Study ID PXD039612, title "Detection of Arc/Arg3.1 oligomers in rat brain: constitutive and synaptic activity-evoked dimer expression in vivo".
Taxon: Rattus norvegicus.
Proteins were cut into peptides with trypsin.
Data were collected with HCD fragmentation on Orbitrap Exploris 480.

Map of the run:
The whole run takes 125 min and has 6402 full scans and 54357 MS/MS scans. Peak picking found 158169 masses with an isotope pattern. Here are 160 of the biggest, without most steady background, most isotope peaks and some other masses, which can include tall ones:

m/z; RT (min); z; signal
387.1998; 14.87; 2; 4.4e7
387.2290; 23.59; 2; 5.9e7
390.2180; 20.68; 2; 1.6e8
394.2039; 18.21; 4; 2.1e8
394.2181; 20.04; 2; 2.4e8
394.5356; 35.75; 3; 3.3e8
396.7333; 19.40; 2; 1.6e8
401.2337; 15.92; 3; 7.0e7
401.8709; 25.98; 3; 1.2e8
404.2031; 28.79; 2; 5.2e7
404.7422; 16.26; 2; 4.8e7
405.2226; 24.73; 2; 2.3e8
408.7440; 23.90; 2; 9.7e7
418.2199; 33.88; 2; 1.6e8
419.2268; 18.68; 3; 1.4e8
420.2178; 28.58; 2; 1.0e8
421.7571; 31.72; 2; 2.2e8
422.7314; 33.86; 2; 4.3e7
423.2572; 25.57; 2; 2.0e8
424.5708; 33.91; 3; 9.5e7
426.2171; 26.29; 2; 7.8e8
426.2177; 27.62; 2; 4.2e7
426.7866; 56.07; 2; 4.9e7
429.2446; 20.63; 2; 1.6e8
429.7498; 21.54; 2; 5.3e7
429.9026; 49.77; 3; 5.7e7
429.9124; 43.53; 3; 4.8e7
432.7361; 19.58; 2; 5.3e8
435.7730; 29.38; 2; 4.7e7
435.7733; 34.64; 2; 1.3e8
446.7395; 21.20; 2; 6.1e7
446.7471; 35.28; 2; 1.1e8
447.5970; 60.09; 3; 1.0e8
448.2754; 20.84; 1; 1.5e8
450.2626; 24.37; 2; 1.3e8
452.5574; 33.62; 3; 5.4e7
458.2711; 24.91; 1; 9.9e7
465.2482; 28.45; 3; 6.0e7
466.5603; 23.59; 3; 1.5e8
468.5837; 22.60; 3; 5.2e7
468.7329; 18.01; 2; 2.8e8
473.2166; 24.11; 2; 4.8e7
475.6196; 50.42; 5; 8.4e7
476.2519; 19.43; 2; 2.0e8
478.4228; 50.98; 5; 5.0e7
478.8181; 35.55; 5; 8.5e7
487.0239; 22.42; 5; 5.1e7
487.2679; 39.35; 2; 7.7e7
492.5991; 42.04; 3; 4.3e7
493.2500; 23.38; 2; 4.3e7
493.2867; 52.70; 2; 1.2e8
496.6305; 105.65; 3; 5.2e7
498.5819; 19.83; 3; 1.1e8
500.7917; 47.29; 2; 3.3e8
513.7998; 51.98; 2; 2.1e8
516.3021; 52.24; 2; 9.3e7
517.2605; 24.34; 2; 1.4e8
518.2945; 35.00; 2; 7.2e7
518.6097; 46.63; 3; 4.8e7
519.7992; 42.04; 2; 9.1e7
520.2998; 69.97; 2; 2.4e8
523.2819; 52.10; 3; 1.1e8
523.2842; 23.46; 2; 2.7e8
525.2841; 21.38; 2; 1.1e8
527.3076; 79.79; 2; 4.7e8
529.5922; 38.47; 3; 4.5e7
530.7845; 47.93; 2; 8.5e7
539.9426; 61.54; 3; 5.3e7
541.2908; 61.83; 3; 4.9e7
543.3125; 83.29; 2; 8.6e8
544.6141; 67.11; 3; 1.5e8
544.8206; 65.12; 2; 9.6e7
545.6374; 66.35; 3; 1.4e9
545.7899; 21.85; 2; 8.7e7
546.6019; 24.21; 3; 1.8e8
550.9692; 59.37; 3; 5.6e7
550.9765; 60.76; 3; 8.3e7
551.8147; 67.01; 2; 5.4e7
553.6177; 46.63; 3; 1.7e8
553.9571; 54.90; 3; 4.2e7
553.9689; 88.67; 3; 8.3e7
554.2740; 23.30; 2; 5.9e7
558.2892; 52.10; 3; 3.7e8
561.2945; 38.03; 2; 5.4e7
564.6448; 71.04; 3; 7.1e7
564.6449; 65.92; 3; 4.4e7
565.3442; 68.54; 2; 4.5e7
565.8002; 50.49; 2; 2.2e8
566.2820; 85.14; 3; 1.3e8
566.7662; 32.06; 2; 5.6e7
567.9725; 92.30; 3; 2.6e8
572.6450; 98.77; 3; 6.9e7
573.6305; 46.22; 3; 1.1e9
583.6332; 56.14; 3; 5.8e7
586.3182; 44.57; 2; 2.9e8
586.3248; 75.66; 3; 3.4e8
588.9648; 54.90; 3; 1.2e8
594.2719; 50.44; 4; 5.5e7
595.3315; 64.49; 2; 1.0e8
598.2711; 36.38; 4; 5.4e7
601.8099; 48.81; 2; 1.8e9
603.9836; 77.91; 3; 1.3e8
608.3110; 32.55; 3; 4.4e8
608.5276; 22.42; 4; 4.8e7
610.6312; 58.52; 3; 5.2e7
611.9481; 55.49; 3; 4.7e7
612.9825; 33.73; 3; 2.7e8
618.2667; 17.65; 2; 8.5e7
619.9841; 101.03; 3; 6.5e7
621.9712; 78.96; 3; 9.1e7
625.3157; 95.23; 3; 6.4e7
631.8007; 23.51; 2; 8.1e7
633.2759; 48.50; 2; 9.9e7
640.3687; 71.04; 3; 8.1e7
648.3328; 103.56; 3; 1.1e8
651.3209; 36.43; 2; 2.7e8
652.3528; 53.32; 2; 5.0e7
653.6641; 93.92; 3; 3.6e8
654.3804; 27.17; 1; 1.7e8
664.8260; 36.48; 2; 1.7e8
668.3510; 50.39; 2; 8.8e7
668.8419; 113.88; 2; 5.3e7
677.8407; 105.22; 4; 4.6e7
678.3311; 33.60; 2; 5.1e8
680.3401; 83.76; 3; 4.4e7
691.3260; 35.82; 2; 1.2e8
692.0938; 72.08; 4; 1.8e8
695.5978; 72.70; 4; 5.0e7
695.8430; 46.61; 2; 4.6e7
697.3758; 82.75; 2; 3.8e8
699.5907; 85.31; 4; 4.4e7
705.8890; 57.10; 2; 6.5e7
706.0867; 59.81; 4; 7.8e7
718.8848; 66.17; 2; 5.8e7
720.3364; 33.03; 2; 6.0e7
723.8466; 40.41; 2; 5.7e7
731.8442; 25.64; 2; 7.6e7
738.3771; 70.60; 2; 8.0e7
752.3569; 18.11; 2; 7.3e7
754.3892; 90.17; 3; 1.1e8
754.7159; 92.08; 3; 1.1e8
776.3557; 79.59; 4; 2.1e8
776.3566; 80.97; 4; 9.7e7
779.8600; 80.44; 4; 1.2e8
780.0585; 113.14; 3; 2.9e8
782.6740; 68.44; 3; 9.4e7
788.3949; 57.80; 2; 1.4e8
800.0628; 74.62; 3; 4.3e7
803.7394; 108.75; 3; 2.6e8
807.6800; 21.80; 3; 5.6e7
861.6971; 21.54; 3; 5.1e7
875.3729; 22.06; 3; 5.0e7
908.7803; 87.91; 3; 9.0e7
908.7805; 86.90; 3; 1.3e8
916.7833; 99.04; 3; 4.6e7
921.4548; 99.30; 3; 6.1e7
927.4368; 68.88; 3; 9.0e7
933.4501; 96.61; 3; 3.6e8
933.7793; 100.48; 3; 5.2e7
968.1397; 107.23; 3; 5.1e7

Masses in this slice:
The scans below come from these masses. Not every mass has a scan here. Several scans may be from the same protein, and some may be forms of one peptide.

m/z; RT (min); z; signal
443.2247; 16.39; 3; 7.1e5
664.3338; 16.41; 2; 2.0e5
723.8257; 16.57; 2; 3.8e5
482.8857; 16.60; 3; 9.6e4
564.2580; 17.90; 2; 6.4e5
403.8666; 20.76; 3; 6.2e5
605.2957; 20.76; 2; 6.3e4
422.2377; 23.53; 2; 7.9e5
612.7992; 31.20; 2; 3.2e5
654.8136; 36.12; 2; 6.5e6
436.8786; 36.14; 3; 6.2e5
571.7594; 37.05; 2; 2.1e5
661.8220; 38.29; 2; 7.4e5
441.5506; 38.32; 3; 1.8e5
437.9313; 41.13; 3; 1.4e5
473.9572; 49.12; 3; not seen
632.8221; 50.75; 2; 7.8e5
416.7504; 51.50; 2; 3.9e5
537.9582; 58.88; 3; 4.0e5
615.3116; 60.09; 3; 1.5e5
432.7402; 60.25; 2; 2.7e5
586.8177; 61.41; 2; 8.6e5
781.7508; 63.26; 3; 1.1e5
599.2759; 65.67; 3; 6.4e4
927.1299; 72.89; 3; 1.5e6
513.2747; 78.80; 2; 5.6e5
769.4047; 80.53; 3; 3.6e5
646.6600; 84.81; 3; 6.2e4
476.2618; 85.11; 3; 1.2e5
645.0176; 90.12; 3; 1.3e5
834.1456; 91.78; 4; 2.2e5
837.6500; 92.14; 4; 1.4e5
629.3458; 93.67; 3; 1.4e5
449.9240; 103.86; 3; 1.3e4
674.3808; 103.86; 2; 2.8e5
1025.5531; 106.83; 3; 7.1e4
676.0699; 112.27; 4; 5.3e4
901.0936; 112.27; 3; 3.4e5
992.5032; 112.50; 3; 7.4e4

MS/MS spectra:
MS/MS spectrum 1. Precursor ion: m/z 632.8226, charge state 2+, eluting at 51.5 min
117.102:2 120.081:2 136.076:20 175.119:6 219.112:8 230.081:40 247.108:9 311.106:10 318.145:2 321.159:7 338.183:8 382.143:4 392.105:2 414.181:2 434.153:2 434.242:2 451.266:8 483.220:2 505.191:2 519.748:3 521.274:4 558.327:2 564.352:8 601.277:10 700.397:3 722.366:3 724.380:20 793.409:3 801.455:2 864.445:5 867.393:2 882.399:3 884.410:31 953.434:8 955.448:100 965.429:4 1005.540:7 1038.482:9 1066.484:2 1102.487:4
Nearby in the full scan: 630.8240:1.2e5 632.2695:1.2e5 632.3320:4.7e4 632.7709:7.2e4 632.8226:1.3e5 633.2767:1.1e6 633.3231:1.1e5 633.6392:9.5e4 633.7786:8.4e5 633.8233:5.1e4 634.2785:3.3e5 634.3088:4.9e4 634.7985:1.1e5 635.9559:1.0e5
Annotated peaks: none made
Peptide matches: not identified

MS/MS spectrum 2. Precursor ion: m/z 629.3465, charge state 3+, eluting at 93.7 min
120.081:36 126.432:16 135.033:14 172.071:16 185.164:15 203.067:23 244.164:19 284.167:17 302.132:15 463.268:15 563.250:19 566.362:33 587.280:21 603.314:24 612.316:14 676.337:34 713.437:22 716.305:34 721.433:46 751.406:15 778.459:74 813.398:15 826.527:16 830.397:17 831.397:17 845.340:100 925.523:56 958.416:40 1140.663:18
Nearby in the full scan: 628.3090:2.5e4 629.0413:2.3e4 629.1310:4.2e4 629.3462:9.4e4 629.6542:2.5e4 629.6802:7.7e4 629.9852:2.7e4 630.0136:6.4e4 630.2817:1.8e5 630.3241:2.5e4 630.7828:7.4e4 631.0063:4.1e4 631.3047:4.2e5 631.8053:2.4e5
Annotated peaks:
| m/z | ion |
|---|---|
| 284.167 | y2 |
| 721.433 | y6 |
| 778.459 | y7 |
| 925.523 | y8 |
| 463.268 | y8^2 |
| 563.250 | b5 |
| 676.337 | b6 |
| 830.397 | b8-H2O |
| 831.397 | b8-NH3 |
| 120.081 | immonium F |
Peptide matches:
  M[Oxidation]TSLNLATIFGPNLLHK | 90%

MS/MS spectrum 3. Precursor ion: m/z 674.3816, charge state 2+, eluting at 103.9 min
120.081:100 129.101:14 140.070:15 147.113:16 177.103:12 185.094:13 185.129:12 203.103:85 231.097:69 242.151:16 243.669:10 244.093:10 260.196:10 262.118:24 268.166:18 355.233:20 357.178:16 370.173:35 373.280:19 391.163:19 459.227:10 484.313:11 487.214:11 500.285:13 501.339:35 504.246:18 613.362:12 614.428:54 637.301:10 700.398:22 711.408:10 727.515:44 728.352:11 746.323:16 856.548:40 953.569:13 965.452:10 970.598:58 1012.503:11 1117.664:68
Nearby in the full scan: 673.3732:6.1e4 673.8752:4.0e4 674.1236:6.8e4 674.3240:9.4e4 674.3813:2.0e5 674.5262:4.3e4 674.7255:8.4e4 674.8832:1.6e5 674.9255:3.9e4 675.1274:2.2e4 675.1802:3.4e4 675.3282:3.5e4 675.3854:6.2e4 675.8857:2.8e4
Annotated peaks:
| m/z | ion |
|---|---|
| 147.113 | y1 |
| 260.196 | y2 |
| 373.280 | y3 |
| 501.339 | y4 |
| 614.428 | y5 |
| 727.515 | y6 |
| 856.548 | y7 |
| 970.598 | y8 |
| 1117.664 | y9 |
| 231.097 | b2 |
| 129.101 | y1-H2O |
| 484.313 | y4-NH3 |
| 953.569 | y8-NH3 |
| 203.103 | a2 |
| 242.151 | int IQ |
| 244.093 | int NE |
| 262.118 | int FN |
| 355.233 | int LIQ |
| 357.178 | int NEL |
| 391.163 | int EFN |
| 504.246 | int FNEL |
| 120.081 | immonium F |
Peptide matches:
  TEFNELIQLLK | 99%

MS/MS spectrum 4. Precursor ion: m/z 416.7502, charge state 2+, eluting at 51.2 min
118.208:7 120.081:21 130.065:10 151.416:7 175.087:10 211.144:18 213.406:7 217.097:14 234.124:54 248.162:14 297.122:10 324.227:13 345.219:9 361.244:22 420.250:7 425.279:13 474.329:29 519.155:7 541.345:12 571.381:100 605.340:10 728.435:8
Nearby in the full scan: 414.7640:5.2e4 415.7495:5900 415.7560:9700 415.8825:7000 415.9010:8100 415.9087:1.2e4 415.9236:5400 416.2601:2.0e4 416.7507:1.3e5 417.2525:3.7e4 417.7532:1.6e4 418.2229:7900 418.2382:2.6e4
Annotated peaks:
| m/z | ion |
|---|---|
| 248.162 | y2 |
| 361.244 | y3 |
| 474.329 | y4 |
| 571.381 | y5 |
| 234.124 | a2 |
| 211.144 | int PL |
| 324.227 | int PLL |
| 425.279 | int PLLT |
| 120.081 | immonium F |
Peptide matches:
  NFPLLTK | 95%

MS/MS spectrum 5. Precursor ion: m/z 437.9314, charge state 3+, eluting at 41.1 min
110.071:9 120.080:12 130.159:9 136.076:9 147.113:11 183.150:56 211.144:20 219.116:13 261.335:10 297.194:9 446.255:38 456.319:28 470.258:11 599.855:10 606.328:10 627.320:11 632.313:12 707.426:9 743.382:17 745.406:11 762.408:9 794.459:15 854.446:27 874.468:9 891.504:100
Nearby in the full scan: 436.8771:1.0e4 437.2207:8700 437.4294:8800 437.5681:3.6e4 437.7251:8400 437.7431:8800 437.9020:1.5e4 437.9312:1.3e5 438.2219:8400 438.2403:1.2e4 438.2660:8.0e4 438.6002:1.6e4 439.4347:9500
Annotated peaks:
| m/z | ion |
|---|---|
| 147.113 | y1 |
| 456.319 | y4 |
| 297.194 | y5^2 |
| 707.426 | y6 |
| 794.459 | y7 |
| 891.504 | y8 |
| 446.255 | y8^2 |
| 599.855 | y11^2 |
| 211.144 | b2 |
| 874.468 | y8-NH3 |
| 183.150 | a2 |
| 606.328 | int PPLPSN |
| 632.313 | int PSNHPV |
| 110.071 | immonium H |
Peptide matches:
  LPPLPSNHPVLK | 99%

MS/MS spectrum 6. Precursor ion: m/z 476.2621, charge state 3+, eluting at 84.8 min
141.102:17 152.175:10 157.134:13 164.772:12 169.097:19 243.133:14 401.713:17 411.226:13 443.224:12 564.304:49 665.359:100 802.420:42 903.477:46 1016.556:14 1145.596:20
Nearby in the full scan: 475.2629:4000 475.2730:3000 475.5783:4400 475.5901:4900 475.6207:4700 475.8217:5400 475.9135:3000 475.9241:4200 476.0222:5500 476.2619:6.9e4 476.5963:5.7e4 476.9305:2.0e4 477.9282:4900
Annotated peaks:
| m/z | ion |
|---|---|
| 564.304 | y4 |
| 665.359 | y5 |
| 802.420 | y6 |
| 401.713 | y6^2 |
| 903.477 | y7 |
| 1016.556 | y8 |
| 1145.596 | y9 |
| 169.097 | b2 |
| 411.226 | b4 |
| 443.224 | y7-H2O^2 |
| 141.102 | a2 |
| 243.133 | int IE |
Peptide matches:
  PAIEITHTFLER | 99%

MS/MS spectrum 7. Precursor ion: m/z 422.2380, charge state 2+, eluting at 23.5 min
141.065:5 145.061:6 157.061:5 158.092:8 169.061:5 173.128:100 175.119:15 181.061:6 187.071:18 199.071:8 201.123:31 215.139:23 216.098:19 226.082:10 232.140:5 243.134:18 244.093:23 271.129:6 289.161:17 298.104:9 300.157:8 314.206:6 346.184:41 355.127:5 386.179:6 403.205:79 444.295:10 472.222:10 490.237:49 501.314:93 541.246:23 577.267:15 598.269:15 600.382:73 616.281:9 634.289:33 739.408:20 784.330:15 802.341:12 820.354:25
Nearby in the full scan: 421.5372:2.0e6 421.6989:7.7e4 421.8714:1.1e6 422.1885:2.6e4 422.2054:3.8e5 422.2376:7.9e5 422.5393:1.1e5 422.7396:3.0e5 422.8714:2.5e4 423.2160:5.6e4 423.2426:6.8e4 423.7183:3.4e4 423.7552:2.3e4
Annotated peaks:
| m/z | ion |
|---|---|
| 175.119 | y1 |
| 444.295 | y4 |
| 501.314 | y5 |
| 600.382 | y6 |
| 244.093 | b2 |
| 158.092 | y1-NH3 |
| 226.082 | b2-H2O |
| 216.098 | a2 |
Peptide matches:
  NEVGGLVR | 99%
Likely also present: SLLEGEGSSGGGGR (3+), giving b2 201.123, y2 232.140, y3 289.161, b3 314.206, y4 346.184, y5 403.205, y6 490.237, y7 577.267, y8 634.289, y10 820.354

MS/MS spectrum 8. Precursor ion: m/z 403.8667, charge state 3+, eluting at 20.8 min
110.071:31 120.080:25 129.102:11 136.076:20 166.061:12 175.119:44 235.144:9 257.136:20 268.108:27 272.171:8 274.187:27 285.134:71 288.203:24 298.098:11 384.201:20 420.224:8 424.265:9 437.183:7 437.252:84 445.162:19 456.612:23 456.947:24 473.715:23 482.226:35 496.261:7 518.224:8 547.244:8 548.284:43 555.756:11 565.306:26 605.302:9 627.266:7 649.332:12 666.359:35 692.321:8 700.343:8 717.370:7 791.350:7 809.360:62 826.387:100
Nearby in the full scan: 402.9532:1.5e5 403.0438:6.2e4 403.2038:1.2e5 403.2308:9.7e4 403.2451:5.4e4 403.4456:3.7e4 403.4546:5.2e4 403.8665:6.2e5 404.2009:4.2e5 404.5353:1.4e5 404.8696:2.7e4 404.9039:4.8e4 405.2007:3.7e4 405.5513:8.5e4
Annotated peaks:
| m/z | ion |
|---|---|
| 175.119 | y1 |
| 274.187 | y2 |
| 437.252 | y3 |
| 565.306 | y4 |
| 666.359 | y5 |
| 826.387 | y6 |
| 482.226 | y7^2 |
| 555.756 | y8^2 |
| 384.201 | b3 |
| 420.224 | y3-NH3 |
| 548.284 | y4-NH3 |
| 649.332 | y5-NH3 |
| 809.360 | y6-NH3 |
| 473.715 | y7-NH3^2 |
| 547.244 | y8-NH3^2 |
| 627.266 | b5-H2O |
| 285.134 | int FH |
| 298.098 | int HC[Carbamidomethyl] |
| 445.162 | int FHC[Carbamidomethyl] |
| 110.071 | immonium H |
| 120.080 | immonium F |
| 136.076 | immonium Y |
Peptide matches:
  VFHC[Carbamidomethyl]TQYVR | 99%

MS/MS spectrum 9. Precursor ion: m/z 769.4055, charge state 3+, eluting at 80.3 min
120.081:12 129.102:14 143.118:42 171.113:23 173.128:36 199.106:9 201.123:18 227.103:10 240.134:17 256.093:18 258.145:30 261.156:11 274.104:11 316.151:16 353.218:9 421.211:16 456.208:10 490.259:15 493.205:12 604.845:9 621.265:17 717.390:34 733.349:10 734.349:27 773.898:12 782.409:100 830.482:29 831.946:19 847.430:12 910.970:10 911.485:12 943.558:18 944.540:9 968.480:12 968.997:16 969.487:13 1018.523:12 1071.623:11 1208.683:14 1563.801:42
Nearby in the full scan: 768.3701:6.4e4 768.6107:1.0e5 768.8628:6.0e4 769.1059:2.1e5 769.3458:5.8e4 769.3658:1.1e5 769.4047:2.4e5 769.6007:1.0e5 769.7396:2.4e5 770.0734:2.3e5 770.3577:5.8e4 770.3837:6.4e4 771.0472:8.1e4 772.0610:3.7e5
Annotated peaks:
| m/z | ion |
|---|---|
| 261.156 | y2 |
| 490.259 | y4 |
| 717.390 | y7 |
| 830.482 | y8 |
| 943.558 | y9 |
| 1071.623 | y10 |
| 1208.683 | y11 |
| 604.845 | y11^2 |
| 1563.801 | y14 |
| 782.409 | y14^2 |
| 831.946 | y15^2 |
| 910.970 | y17^2 |
| 968.480 | y18^2 |
| 171.113 | b2 |
| 258.145 | b3 |
| 969.487 | b10 |
| 129.102 | y1-H2O |
| 773.898 | y14-NH3^2 |
| 240.134 | b3-H2O |
| 353.218 | b4-H2O |
| 143.118 | a2 |
| 173.128 | int LS-CO |
| 199.106 | int PE-CO |
| 201.123 | int LS |
| 227.103 | int PE |
| 256.093 | int DSA-H2O |
| 274.104 | int DSA |
| 316.151 | int SLD |
| 493.205 | int PEEH |
| 621.265 | int PEEHQ |
| 734.349 | int PEEHQI |
Peptide matches:
  GLSLDSAVPEEHQILGGLTQNK | 99%

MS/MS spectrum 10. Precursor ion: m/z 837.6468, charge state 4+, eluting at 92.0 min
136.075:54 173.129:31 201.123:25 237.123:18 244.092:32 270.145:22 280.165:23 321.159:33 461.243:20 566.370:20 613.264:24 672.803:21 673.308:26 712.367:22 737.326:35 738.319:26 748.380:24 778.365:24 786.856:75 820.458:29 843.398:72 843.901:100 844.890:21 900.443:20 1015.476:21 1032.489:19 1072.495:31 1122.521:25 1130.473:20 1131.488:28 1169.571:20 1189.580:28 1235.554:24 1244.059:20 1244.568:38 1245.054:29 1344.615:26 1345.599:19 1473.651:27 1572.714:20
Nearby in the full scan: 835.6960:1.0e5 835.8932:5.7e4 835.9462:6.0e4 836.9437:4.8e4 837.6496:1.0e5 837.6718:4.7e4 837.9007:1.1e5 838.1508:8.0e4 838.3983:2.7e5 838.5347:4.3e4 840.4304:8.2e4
Annotated peaks:
| m/z | ion |
|---|---|
| 321.159 | y2 |
| 613.264 | y4 |
| 1130.473 | y8 |
| 1344.615 | y10 |
| 672.803 | y10^2 |
| 1473.651 | y11 |
| 737.326 | y11^2 |
| 1572.714 | y12 |
| 786.856 | y12^2 |
| 843.398 | y13^2 |
| 1122.521 | y18^2 |
| 1244.059 | y20^2 |
| 201.123 | b2 |
| 748.380 | b7 |
| 1235.554 | y20-NH3^2 |
| 270.145 | b3-H2O |
| 173.129 | a2 |
| 244.092 | int DQ |
| 461.243 | int PVTY |
| 136.075 | immonium Y |
| 673.308 | y10^2 13C |
| 843.901 | y13^2 13C |
| 1244.568 | y20^2 13C |
Peptide matches:
  LSSPVTYIDQTDDNIIVETLNHEHYEC[Propionamide]K | 40%

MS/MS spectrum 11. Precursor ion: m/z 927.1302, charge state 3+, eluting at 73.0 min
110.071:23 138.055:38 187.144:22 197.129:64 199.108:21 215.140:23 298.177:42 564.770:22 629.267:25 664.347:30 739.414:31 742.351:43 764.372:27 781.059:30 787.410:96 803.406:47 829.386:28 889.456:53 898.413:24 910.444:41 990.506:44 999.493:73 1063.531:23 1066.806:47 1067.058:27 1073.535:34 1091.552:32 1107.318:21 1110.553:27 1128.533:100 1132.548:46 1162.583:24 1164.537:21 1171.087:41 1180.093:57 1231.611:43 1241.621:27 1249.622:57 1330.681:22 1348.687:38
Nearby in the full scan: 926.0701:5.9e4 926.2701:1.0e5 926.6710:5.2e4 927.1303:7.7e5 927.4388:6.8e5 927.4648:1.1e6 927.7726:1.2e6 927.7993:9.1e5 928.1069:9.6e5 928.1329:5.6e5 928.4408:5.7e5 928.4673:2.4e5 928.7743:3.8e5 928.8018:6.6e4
Annotated peaks: none made
Peptide matches: unidentified

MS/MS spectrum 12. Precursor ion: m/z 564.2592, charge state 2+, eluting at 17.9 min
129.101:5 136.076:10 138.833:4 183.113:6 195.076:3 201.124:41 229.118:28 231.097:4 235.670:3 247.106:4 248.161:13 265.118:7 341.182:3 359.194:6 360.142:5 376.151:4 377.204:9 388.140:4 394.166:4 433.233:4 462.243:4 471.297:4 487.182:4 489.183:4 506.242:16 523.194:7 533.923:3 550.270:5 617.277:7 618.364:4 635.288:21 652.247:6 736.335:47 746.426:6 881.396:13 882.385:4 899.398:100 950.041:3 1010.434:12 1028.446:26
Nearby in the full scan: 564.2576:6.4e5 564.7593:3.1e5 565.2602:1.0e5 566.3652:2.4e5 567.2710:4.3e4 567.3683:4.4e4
Annotated peaks:
| m/z | ion |
|---|---|
| 248.161 | y2 |
| 377.204 | y3 |
| 506.242 | y4 |
| 635.288 | y5 |
| 736.335 | y6 |
| 899.398 | y7 |
| 1028.446 | y8 |
| 229.118 | b2 |
| 129.101 | y1-H2O |
| 359.194 | y3-H2O |
| 617.277 | y5-H2O |
| 881.396 | y7-H2O |
| 1010.434 | y8-H2O |
| 201.124 | a2 |
| 231.097 | int TE |
| 247.106 | int YT-H2O |
| 265.118 | int YT |
| 360.142 | int TEE |
| 489.183 | int TEEE |
| 136.076 | immonium Y |
Peptide matches:
  VEYTEEETK | 99%

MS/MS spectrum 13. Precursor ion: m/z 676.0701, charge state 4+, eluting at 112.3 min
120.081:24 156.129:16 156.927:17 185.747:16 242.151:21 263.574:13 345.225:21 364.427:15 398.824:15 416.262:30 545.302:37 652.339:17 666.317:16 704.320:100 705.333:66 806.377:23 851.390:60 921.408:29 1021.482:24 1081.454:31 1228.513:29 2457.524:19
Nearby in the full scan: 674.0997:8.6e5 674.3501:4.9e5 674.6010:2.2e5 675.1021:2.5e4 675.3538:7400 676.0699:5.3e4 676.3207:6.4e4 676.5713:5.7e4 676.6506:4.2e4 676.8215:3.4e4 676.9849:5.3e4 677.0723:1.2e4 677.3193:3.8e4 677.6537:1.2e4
Annotated peaks:
| m/z | ion |
|---|---|
| 345.225 | y3 |
| 416.262 | y4 |
| 545.302 | y5 |
| 705.333 | y6 |
| 806.377 | y7 |
| 921.408 | y8 |
| 1081.454 | y9 |
| 1228.513 | y10 |
| 242.151 | b2 |
| 120.081 | immonium F |
Peptide matches:
  LQTGFTENEVLQIFC[Carbamidomethyl]DTC[Carbamidomethyl]EAVAR | 90%

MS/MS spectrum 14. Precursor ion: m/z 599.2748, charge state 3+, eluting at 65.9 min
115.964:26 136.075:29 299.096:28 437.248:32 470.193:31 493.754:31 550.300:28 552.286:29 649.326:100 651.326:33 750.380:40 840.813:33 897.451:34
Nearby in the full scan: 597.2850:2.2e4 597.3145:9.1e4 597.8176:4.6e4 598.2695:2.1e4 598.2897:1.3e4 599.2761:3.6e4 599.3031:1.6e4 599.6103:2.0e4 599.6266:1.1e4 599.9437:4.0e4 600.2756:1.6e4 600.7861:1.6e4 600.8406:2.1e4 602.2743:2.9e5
Annotated peaks:
| m/z | ion |
|---|---|
| 437.248 | y3 |
| 552.286 | y4 |
| 649.326 | y5 |
| 750.380 | y6 |
| 897.451 | y7 |
| 299.096 | b3-H2O |
| 470.193 | int PQED |
| 136.075 | immonium Y |
Peptide matches:
  NDSIPQEDFTPDVYR | 90%

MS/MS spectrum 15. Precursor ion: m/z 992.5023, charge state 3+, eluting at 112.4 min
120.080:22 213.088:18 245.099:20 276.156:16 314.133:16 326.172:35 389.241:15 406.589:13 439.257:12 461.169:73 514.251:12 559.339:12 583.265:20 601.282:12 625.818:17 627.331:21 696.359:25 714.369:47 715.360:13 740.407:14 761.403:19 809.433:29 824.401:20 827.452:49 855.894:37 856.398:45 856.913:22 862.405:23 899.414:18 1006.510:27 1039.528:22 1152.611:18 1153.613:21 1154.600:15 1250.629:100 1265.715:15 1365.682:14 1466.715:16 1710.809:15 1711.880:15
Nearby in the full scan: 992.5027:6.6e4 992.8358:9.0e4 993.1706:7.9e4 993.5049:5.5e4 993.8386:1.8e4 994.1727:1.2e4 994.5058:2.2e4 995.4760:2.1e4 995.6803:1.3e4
Annotated peaks:
| m/z | ion |
|---|---|
| 276.156 | y2 |
| 389.241 | y3 |
| 559.339 | y5 |
| 761.403 | y7 |
| 1006.510 | y10 |
| 1250.629 | y12 |
| 625.818 | y12^2 |
| 1466.715 | y14 |
| 1710.809 | y16 |
| 855.894 | y16^2 |
| 601.282 | b6 |
| 714.369 | b7 |
| 827.452 | b8 |
| 1039.528 | b10 |
| 1152.611 | b11 |
| 1265.715 | b12 |
| 583.265 | b6-H2O |
| 696.359 | b7-H2O |
| 809.433 | b8-H2O |
| 213.088 | int PD |
| 314.133 | int PDT |
| 326.172 | int LPD |
| 439.257 | int LLPD |
| 461.169 | int PM[Oxidation]TD |
| 514.251 | int PDTSL |
| 627.331 | int PDTSLL |
| 120.080 | immonium F |
| 856.398 | y16^2 13C |
| 1153.613 | b11 13C |
Peptide matches:
  SPDTSLLLPDLLPM[Oxidation]TDPFGSTSDAVIEK | 90%

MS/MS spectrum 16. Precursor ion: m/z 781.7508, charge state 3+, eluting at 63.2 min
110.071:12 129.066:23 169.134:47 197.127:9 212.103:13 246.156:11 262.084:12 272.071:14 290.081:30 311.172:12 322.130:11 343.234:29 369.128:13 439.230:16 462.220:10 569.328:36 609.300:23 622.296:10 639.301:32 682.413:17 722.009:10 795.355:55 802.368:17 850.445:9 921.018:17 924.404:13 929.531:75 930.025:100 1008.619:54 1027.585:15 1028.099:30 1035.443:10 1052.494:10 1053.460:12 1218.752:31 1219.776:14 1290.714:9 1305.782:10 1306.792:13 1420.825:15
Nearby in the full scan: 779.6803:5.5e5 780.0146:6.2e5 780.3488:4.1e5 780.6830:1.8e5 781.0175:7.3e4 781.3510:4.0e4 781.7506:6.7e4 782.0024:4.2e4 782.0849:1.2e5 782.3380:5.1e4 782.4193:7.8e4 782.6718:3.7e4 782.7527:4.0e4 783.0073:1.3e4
Annotated peaks:
| m/z | ion |
|---|---|
| 343.234 | y3 |
| 569.328 | y5 |
| 682.413 | y6 |
| 1008.619 | y9 |
| 1218.752 | y11 |
| 1305.782 | y12 |
| 929.531 | y17^2 |
| 1027.585 | y19^2 |
| 290.081 | b2 |
| 921.018 | y17-NH3^2 |
| 272.071 | b2-H2O |
| 369.128 | b3-H2O |
| 262.084 | a2 |
| 311.172 | int VPN |
| 439.230 | int PNVQ |
| 930.025 | y17^2 13C |
| 1306.792 | y12 13C |
Peptide matches:
  EC[Carbamidomethyl]PVPNVQNSPIPTKLPEPVK | 90%

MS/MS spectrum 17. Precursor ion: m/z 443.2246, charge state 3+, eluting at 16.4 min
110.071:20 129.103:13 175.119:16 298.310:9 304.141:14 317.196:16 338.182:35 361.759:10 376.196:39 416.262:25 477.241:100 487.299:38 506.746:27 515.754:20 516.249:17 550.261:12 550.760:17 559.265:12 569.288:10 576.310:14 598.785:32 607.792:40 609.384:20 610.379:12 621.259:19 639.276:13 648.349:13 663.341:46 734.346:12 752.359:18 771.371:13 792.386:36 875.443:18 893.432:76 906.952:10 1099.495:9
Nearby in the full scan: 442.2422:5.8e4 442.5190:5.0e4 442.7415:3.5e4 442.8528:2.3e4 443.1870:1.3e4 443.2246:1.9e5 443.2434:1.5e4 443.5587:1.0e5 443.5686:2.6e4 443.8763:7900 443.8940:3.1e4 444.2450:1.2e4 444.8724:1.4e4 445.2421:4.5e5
Annotated peaks:
| m/z | ion |
|---|---|
| 175.119 | y1 |
| 376.196 | y3 |
| 477.241 | y4 |
| 576.310 | y5 |
| 663.341 | y6 |
| 792.386 | y7 |
| 893.432 | y8 |
| 515.754 | y9^2 |
| 559.265 | y10^2 |
| 607.792 | y11^2 |
| 752.359 | b7 |
| 506.746 | y9-H2O^2 |
| 550.261 | y10-H2O^2 |
| 598.785 | y11-H2O^2 |
| 734.346 | b7-H2O |
| 639.276 | int PSHTES |
| 110.071 | immonium H |
| 550.760 | y10-H2O^2 13C |
Peptide matches:
  LPSHTESVTSNR | 99%

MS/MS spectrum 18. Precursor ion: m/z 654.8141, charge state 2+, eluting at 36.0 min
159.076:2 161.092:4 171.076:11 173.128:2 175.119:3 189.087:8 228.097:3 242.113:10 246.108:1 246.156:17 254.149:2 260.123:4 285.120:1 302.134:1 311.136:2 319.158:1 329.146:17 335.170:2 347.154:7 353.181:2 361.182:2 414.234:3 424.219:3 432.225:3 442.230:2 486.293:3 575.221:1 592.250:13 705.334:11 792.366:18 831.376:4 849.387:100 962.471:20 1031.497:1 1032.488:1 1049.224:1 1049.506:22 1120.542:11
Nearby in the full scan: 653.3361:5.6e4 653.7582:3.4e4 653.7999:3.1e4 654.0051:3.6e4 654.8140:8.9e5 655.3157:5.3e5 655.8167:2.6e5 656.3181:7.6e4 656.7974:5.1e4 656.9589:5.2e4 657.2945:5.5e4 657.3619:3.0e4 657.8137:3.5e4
Annotated peaks:
| m/z | ion |
|---|---|
| 175.119 | y1 |
| 246.156 | y2 |
| 361.182 | y3 |
| 592.250 | y5 |
| 705.334 | y6 |
| 792.366 | y7 |
| 849.387 | y8 |
| 962.471 | y9 |
| 1049.506 | y10 |
| 1120.542 | y11 |
| 189.087 | b2 |
| 260.123 | b3 |
| 347.154 | b4 |
| 575.221 | y5-NH3 |
| 831.376 | y8-H2O |
| 1031.497 | y10-H2O |
| 171.076 | b2-H2O |
| 242.113 | b3-H2O |
| 329.146 | b4-H2O |
| 442.230 | b5-H2O |
| 161.092 | a2 |
| 319.158 | a4 |
| 159.076 | int SA |
| 228.097 | int SAS-H2O |
| 246.108 | int SAS |
Peptide matches:
  TSASIGSLC[Carbamidomethyl]ADAR | 99%

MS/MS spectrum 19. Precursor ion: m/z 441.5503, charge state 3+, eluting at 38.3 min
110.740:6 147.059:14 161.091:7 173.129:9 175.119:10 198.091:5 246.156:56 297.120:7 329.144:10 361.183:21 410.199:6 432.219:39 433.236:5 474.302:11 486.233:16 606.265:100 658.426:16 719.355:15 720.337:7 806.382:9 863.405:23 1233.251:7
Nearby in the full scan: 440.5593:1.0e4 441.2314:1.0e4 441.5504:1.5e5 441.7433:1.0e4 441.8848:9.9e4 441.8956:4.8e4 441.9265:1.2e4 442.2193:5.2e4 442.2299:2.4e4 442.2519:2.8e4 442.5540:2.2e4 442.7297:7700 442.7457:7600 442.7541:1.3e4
Against scan 18, the neutral mass is about 14.02 Da heavier. Recurring here: scan 18's y1, y2 and y3. Shifted by that mass: scan 18's y5 to 606.265, y6 to 719.355, y7 to 806.382, y8 to 863.405.
Annotated peaks:
| m/z | ion |
|---|---|
| 175.119 | y1 |
| 246.156 | y2 |
| 361.183 | y3 |
| 432.219 | y4 |
| 606.265 | y5 |
| 719.355 | y6 |
| 806.382 | y7 |
| 863.405 | y8 |
| 329.144 | b4-H2O |
| 161.091 | a2 |
Peptide matches:
  TSASIGSLC[Propionamide]ADAR | 90%

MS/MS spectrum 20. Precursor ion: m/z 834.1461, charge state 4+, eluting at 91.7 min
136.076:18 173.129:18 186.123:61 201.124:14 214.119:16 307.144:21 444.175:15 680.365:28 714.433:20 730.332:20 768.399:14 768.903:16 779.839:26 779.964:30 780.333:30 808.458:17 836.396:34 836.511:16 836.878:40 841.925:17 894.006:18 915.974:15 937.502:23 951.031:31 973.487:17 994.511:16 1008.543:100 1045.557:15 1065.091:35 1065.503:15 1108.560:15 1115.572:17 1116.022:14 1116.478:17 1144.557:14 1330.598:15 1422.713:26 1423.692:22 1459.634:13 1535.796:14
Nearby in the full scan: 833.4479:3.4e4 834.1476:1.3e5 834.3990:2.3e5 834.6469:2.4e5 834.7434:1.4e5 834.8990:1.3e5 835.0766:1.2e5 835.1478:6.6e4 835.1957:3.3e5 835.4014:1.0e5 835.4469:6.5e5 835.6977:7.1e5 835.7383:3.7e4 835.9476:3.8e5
Annotated peaks:
| m/z | ion |
|---|---|
| 307.144 | y2 |
| 1330.598 | y10 |
| 1459.634 | y11 |
| 836.396 | y13^2 |
| 201.124 | b2 |
| 173.129 | a2 |
| 136.076 | immonium Y |
Peptide matches:
  LSSPVTYIDQTDDNIIVETLNHEHYEC[Carbamidomethyl]K | 60%

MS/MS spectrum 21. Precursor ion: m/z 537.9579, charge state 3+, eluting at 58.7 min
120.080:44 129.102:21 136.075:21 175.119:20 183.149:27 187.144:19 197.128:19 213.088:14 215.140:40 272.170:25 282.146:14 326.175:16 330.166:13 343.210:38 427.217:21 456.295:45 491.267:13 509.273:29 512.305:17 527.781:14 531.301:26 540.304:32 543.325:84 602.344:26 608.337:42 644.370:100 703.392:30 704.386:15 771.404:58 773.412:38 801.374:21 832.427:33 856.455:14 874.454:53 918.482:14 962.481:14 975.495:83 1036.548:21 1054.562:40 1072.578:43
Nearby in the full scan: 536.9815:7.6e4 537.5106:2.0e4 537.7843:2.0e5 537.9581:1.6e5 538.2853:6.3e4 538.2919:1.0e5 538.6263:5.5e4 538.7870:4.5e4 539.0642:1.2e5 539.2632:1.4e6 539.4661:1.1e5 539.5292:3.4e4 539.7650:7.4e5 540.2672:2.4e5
Annotated peaks:
| m/z | ion |
|---|---|
| 175.119 | y1 |
| 272.170 | y2 |
| 343.210 | y3 |
| 456.295 | y4 |
| 543.325 | y5 |
| 644.370 | y6 |
| 773.412 | y7 |
| 874.454 | y8 |
| 975.495 | y9 |
| 1072.578 | y10 |
| 215.140 | b2 |
| 330.166 | b3 |
| 427.217 | b4 |
| 540.304 | b5 |
| 856.455 | y8-H2O |
| 1054.562 | y10-H2O |
| 527.781 | y10-H2O^2 |
| 197.128 | b2-H2O |
| 187.144 | a2 |
| 512.305 | a5 |
| 213.088 | int DP |
Peptide matches:
  LTDPIPTTETSIAPR | 99%

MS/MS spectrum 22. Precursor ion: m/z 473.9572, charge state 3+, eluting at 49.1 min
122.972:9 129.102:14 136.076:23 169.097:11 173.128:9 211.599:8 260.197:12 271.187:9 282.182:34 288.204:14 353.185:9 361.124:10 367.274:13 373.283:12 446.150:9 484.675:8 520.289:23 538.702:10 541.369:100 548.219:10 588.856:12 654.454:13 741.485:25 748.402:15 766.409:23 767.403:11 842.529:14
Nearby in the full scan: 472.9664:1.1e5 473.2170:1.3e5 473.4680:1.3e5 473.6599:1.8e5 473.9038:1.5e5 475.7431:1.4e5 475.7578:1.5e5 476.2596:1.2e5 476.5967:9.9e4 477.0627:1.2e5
Annotated peaks:
| m/z | ion |
|---|---|
| 260.197 | y2 |
| 373.283 | y3 |
| 541.369 | y5 |
| 271.187 | y5^2 |
| 654.454 | y6 |
| 741.485 | y7 |
| 842.529 | y8 |
| 766.409 | b8 |
| 129.102 | y1-H2O |
| 588.856 | y12-H2O^2 |
| 748.402 | b8-H2O |
| 169.097 | int PA |
| 282.182 | int IPA |
Peptide matches:
  PKPPSATSIPAILK | 90%

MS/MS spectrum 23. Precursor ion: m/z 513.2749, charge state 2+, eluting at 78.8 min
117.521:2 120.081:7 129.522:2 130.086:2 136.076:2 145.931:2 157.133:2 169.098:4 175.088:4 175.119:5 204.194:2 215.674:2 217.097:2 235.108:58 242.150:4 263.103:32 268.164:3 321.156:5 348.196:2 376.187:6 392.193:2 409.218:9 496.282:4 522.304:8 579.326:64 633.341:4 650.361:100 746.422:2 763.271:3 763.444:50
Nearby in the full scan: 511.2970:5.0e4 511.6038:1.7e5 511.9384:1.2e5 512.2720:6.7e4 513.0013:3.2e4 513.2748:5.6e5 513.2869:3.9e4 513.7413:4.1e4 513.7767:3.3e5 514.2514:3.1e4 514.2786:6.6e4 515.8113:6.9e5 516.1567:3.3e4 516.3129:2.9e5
Annotated peaks:
| m/z | ion |
|---|---|
| 175.119 | y1 |
| 409.218 | y3 |
| 522.304 | y4 |
| 579.326 | y5 |
| 650.361 | y6 |
| 763.444 | y7 |
| 263.103 | b2 |
| 376.187 | b3 |
| 321.156 | y2-NH3 |
| 392.193 | y3-NH3 |
| 633.341 | y6-NH3 |
| 746.422 | y7-NH3 |
| 235.108 | a2 |
| 242.150 | int LAG |
| 120.081 | immonium F |
| 136.076 | immonium Y |
Peptide matches:
  DFLAGLAYR | 99%

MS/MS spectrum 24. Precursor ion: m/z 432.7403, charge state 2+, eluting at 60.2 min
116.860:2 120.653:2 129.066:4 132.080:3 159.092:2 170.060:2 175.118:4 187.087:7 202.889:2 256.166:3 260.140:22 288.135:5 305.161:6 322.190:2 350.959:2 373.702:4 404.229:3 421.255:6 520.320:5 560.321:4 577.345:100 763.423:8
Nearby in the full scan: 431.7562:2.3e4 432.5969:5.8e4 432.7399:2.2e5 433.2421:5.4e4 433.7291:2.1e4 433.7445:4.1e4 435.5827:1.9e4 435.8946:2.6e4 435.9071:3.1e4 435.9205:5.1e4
Annotated peaks:
| m/z | ion |
|---|---|
| 175.118 | y1 |
| 322.190 | y2 |
| 421.255 | y3 |
| 520.320 | y4 |
| 577.345 | y5 |
| 763.423 | y6 |
| 288.135 | b2 |
| 305.161 | y2-NH3 |
| 404.229 | y3-NH3 |
| 560.321 | y5-NH3 |
| 373.702 | y6-NH3^2 |
| 260.140 | a2 |
| 256.166 | int GVV |
| 159.092 | immonium W |
Peptide matches:
  TWGVVFR | 99%

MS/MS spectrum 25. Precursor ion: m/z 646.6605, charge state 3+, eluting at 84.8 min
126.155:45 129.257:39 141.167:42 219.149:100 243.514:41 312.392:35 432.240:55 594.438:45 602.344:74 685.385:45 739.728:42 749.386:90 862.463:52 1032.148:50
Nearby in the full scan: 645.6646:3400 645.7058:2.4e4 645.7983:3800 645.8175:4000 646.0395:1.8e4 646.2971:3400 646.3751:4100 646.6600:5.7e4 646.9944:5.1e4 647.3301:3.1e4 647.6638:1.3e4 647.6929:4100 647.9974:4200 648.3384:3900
Annotated peaks:
| m/z | ion |
|---|---|
| 432.240 | y4 |
| 602.344 | y6 |
| 749.386 | y7 |
| 862.463 | y8 |
| 685.385 | y7-CH4SO |
| 219.149 | a2 |
Peptide matches:
  FVGGSGQVSEQIM[Oxidation]GLLGDK | 60%

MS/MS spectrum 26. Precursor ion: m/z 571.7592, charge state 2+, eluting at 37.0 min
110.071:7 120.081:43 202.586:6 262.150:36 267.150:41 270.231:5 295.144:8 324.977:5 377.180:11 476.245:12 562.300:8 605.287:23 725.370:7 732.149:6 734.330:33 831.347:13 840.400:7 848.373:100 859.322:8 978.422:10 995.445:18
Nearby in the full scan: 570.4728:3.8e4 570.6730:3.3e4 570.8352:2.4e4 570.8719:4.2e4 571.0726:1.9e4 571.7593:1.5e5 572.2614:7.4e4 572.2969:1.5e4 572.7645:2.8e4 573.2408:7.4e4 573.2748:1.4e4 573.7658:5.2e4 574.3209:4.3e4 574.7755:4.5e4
Annotated peaks:
| m/z | ion |
|---|---|
| 262.150 | y2 |
| 377.180 | y3 |
| 476.245 | y4 |
| 605.287 | y5 |
| 734.330 | y6 |
| 848.373 | y7 |
| 995.445 | y8 |
| 295.144 | b2 |
| 831.347 | y7-NH3 |
| 978.422 | y8-NH3 |
| 267.150 | a2 |
| 120.081 | immonium F |
Peptide matches:
  FFNEEVDSR | 99%

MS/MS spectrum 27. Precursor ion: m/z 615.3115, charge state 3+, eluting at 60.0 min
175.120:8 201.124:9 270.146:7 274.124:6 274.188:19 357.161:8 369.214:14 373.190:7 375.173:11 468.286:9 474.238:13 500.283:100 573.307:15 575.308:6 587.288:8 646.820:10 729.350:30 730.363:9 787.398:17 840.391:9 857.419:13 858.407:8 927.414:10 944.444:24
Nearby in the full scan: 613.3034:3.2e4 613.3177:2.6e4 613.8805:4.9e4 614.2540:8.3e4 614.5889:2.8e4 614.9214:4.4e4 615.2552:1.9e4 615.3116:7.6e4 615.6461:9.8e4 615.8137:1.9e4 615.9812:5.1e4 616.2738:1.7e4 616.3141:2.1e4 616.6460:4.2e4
Annotated peaks:
| m/z | ion |
|---|---|
| 175.120 | y1 |
| 274.188 | y2 |
| 500.283 | y4 |
| 729.350 | y6 |
| 857.419 | y7 |
| 944.444 | y8 |
| 201.124 | b2 |
| 375.173 | b3 |
| 474.238 | b4 |
| 573.307 | b5 |
| 787.398 | b7 |
| 840.391 | y7-NH3 |
| 927.414 | y8-NH3 |
| 357.161 | b3-H2O |
| 274.124 | int C[Propionamide]V |
| 373.190 | int C[Propionamide]VV |
Peptide matches:
  VTC[Propionamide]VVVDISQNDPEVR | 90%

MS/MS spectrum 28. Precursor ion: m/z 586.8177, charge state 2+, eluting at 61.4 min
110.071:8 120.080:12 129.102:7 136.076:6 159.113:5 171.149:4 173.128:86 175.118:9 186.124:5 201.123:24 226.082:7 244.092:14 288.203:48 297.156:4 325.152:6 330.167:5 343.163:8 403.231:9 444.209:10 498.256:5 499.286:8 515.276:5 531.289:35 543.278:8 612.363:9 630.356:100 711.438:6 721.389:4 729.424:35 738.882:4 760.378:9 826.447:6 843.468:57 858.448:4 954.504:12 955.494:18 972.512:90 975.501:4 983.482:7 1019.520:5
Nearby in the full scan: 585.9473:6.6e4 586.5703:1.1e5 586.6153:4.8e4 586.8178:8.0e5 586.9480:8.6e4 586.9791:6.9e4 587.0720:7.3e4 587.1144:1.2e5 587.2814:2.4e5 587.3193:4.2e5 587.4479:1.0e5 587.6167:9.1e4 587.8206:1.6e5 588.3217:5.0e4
Annotated peaks:
| m/z | ion |
|---|---|
| 175.118 | y1 |
| 288.203 | y2 |
| 403.231 | y3 |
| 531.289 | y4 |
| 630.356 | y5 |
| 729.424 | y6 |
| 843.468 | y7 |
| 972.512 | y8 |
| 201.123 | b2 |
| 330.167 | b3 |
| 444.209 | b4 |
| 543.278 | b5 |
| 826.447 | y7-NH3 |
| 954.504 | y8-H2O |
| 955.494 | y8-NH3 |
| 173.128 | a2 |
| 226.082 | int EN-H2O |
| 244.092 | int EN |
| 325.152 | int ENV-H2O |
| 343.163 | int ENV |
Peptide matches:
  SIENVVQDLR | 99%

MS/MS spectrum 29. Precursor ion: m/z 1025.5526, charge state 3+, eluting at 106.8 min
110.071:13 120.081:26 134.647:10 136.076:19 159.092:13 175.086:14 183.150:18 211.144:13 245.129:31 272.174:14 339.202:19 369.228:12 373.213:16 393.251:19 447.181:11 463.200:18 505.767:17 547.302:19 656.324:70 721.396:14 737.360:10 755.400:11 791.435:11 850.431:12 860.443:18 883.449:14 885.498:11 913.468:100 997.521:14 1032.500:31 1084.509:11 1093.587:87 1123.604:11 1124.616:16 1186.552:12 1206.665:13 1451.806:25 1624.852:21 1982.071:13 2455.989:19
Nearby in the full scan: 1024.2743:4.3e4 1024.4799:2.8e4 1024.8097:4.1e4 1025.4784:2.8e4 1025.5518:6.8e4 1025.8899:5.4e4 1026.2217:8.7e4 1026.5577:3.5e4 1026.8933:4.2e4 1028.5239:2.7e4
Annotated peaks:
| m/z | ion |
|---|---|
| 373.213 | y3 |
| 755.400 | y7 |
| 883.449 | y8 |
| 1093.587 | y10 |
| 547.302 | y10^2 |
| 1206.665 | y11 |
| 656.324 | b7 |
| 913.468 | b10 |
| 505.767 | b11^2 |
| 1123.604 | b12 |
| 1624.852 | b17 |
| 1982.071 | b20 |
| 183.150 | int IP-CO |
| 211.144 | int IP |
| 245.129 | int PF |
| 339.202 | int PLQ |
| 120.081 | immonium F |
| 1124.616 | b12 13C |
Peptide matches:
  KGGQAVDSGIPLLSVSDPFIPLQVPDAPEK | 90%

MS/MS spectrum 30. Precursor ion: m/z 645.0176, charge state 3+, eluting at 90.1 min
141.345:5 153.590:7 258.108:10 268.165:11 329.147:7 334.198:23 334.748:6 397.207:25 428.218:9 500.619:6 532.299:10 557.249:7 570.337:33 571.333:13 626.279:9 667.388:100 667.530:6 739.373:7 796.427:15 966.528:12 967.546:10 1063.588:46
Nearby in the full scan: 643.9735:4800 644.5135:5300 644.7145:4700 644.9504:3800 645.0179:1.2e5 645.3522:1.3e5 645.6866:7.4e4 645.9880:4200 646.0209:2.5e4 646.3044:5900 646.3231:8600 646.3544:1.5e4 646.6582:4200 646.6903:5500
Annotated peaks:
| m/z | ion |
|---|---|
| 570.337 | y5 |
| 667.388 | y6 |
| 334.198 | y6^2 |
| 796.427 | y7 |
| 966.528 | y9 |
| 1063.588 | y10 |
| 532.299 | y10^2 |
| 258.108 | b3 |
| 329.147 | b4 |
| 428.218 | b5 |
| 557.249 | b6 |
| 626.279 | b7-H2O |
| 739.373 | b8-H2O |
| 268.165 | int IPG |
| 397.207 | int PGLE |
Peptide matches:
  ADAAVESLIPGLEPPVAQR | 99%

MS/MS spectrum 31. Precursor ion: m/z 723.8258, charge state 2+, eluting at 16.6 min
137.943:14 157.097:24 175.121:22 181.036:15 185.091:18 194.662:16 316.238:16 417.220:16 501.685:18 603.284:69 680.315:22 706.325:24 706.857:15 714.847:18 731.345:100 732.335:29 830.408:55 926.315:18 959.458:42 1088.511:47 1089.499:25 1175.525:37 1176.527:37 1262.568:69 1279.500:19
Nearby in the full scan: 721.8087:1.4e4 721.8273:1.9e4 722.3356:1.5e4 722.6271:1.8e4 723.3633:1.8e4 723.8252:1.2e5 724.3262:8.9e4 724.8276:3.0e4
Annotated peaks:
| m/z | ion |
|---|---|
| 175.121 | y1 |
| 417.220 | y4 |
| 603.284 | y6 |
| 731.345 | y7 |
| 830.408 | y8 |
| 959.458 | y9 |
| 1088.511 | y10 |
| 1175.525 | y11 |
| 1262.568 | y12 |
| 680.315 | y13^2 |
| 185.091 | b2 |
| 157.097 | a2 |
| 1176.527 | y11 13C |
Peptide matches:
  SPSSEEVQGENAGR | 99%

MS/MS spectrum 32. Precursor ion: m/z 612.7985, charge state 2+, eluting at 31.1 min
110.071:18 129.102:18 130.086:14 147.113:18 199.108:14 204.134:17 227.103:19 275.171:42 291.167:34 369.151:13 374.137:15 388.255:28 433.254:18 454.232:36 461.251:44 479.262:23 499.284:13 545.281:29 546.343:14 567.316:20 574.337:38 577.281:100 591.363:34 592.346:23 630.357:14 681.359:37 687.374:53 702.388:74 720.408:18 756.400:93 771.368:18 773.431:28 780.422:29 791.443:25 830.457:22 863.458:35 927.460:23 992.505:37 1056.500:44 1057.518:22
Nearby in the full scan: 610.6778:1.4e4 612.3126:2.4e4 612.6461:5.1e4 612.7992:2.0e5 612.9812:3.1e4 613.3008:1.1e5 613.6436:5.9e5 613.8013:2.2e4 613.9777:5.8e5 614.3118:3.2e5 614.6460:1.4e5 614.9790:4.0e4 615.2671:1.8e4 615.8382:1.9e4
Annotated peaks:
| m/z | ion |
|---|---|
| 147.113 | y1 |
| 204.134 | y2 |
| 291.167 | y3 |
| 454.232 | y4 |
| 567.316 | y5 |
| 681.359 | y6 |
| 780.422 | y7 |
| 927.460 | y8 |
| 1056.500 | y9 |
| 577.281 | y10^2 |
| 771.368 | b7 |
| 129.102 | y1-H2O |
| 130.086 | y1-NH3 |
| 863.458 | y8-CH4SO |
| 992.505 | y9-CH4SO |
| 545.281 | y10-CH4SO^2 |
| 374.137 | int PEM[Oxidation] |
Peptide matches:
  APEM[Oxidation]VNLYSGK | 99%

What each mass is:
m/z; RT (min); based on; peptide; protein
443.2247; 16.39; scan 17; LPSHTESVTSNR; Aak1
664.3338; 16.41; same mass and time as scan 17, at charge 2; LPSHTESVTSNR; Aak1
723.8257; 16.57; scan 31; SPSSEEVQGENAGR; Plcb1
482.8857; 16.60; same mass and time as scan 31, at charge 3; SPSSEEVQGENAGR; Plcb1
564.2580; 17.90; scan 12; VEYTEEETK; Tph2
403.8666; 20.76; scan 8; VFHC[Carbamidomethyl]TQYVR; Tph2 (or a close relative)
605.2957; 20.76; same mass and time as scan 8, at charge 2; VFHC[Carbamidomethyl]TQYVR; Tph2 (or a close relative)
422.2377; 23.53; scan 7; NEVGGLVR; Tph2
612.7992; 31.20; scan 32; APEM[Oxidation]VNLYSGK; Aak1
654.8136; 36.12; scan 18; TSASIGSLC[Carbamidomethyl]ADAR; Plp1
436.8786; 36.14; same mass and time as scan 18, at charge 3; TSASIGSLC[Carbamidomethyl]ADAR; Plp1
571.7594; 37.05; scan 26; FFNEEVDSR; Acad9
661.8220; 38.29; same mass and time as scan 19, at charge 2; TSASIGSLC[Propionamide]ADAR; Plp1
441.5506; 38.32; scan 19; TSASIGSLC[Propionamide]ADAR; Plp1
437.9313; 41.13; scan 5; LPPLPSNHPVLK; Tom1l1
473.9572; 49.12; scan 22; PKPPSATSIPAILK; -
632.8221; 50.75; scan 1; not assigned; -
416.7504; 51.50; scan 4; NFPLLTK; Tph2
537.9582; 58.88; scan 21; LTDPIPTTETSIAPR; Aak1
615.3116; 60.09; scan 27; VTC[Propionamide]VVVDISQNDPEVR; LOC367586 protein (Q5M7V3)
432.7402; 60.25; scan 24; TWGVVFR; Tph2
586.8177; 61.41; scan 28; SIENVVQDLR; Tph2
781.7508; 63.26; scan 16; EC[Carbamidomethyl]PVPNVQNSPIPTKLPEPVK; Aak1
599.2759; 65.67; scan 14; NDSIPQEDFTPDVYR; Plcb1
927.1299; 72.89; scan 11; not assigned; -
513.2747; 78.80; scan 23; DFLAGLAYR; Tph2
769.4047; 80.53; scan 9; GLSLDSAVPEEHQILGGLTQNK; Tph2
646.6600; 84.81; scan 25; FVGGSGQVSEQIM[Oxidation]GLLGDK (uncertain); Maoa, if the peptide is right
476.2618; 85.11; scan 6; PAIEITHTFLER; Maoa
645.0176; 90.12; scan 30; ADAAVESLIPGLEPPVAQR; Aak1
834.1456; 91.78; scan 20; LSSPVTYIDQTDDNIIVETLNHEHYEC[Carbamidomethyl]K (uncertain); Maoa, if the peptide is right
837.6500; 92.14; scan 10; LSSPVTYIDQTDDNIIVETLNHEHYEC[Propionamide]K (only a guess); Maoa, if the peptide is right
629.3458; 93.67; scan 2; M[Oxidation]TSLNLATIFGPNLLHK; Arhgap6
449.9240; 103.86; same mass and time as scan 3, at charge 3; TEFNELIQLLK; Tph2
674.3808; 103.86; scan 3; TEFNELIQLLK; Tph2
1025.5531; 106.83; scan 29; KGGQAVDSGIPLLSVSDPFIPLQVPDAPEK; Aak1
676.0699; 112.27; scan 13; LQTGFTENEVLQIFC[Carbamidomethyl]DTC[Carbamidomethyl]EAVAR; Aak1
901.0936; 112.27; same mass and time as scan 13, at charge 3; LQTGFTENEVLQIFC[Carbamidomethyl]DTC[Carbamidomethyl]EAVAR; Aak1
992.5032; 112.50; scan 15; SPDTSLLLPDLLPM[Oxidation]TDPFGSTSDAVIEK; Aak1

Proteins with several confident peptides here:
- Scans 3, 4, 7, 8, 9, 12, 23, 24 and 28: 9 peptides of Tryptophan 5-hydroxylase 2 (Tph2, Q8CGU9). These scans cover residues 17-38, 67-74, 112-122, 205-220, 237-243, 281-298 and 457-466 of its 485 residues. 1 of the peptides could also come from a close relative.
- Scans 13, 15, 16, 17, 21, 29, 30 and 32: 8 peptides of AP2-associated protein kinase 1 (Aak1, P0C1X8). These scans cover residues 142-164, 227-237, 317-337, 352-366, 762-791 and 798-856 of its 962 residues.
- Scans 14 and 31: 2 peptides of 1-phosphatidylinositol 4,5-bisphosphate phosphodiesterase beta-1 (Plcb1, P10687). These scans cover residues 199-213 and 1197-1210 of its 1216 residues.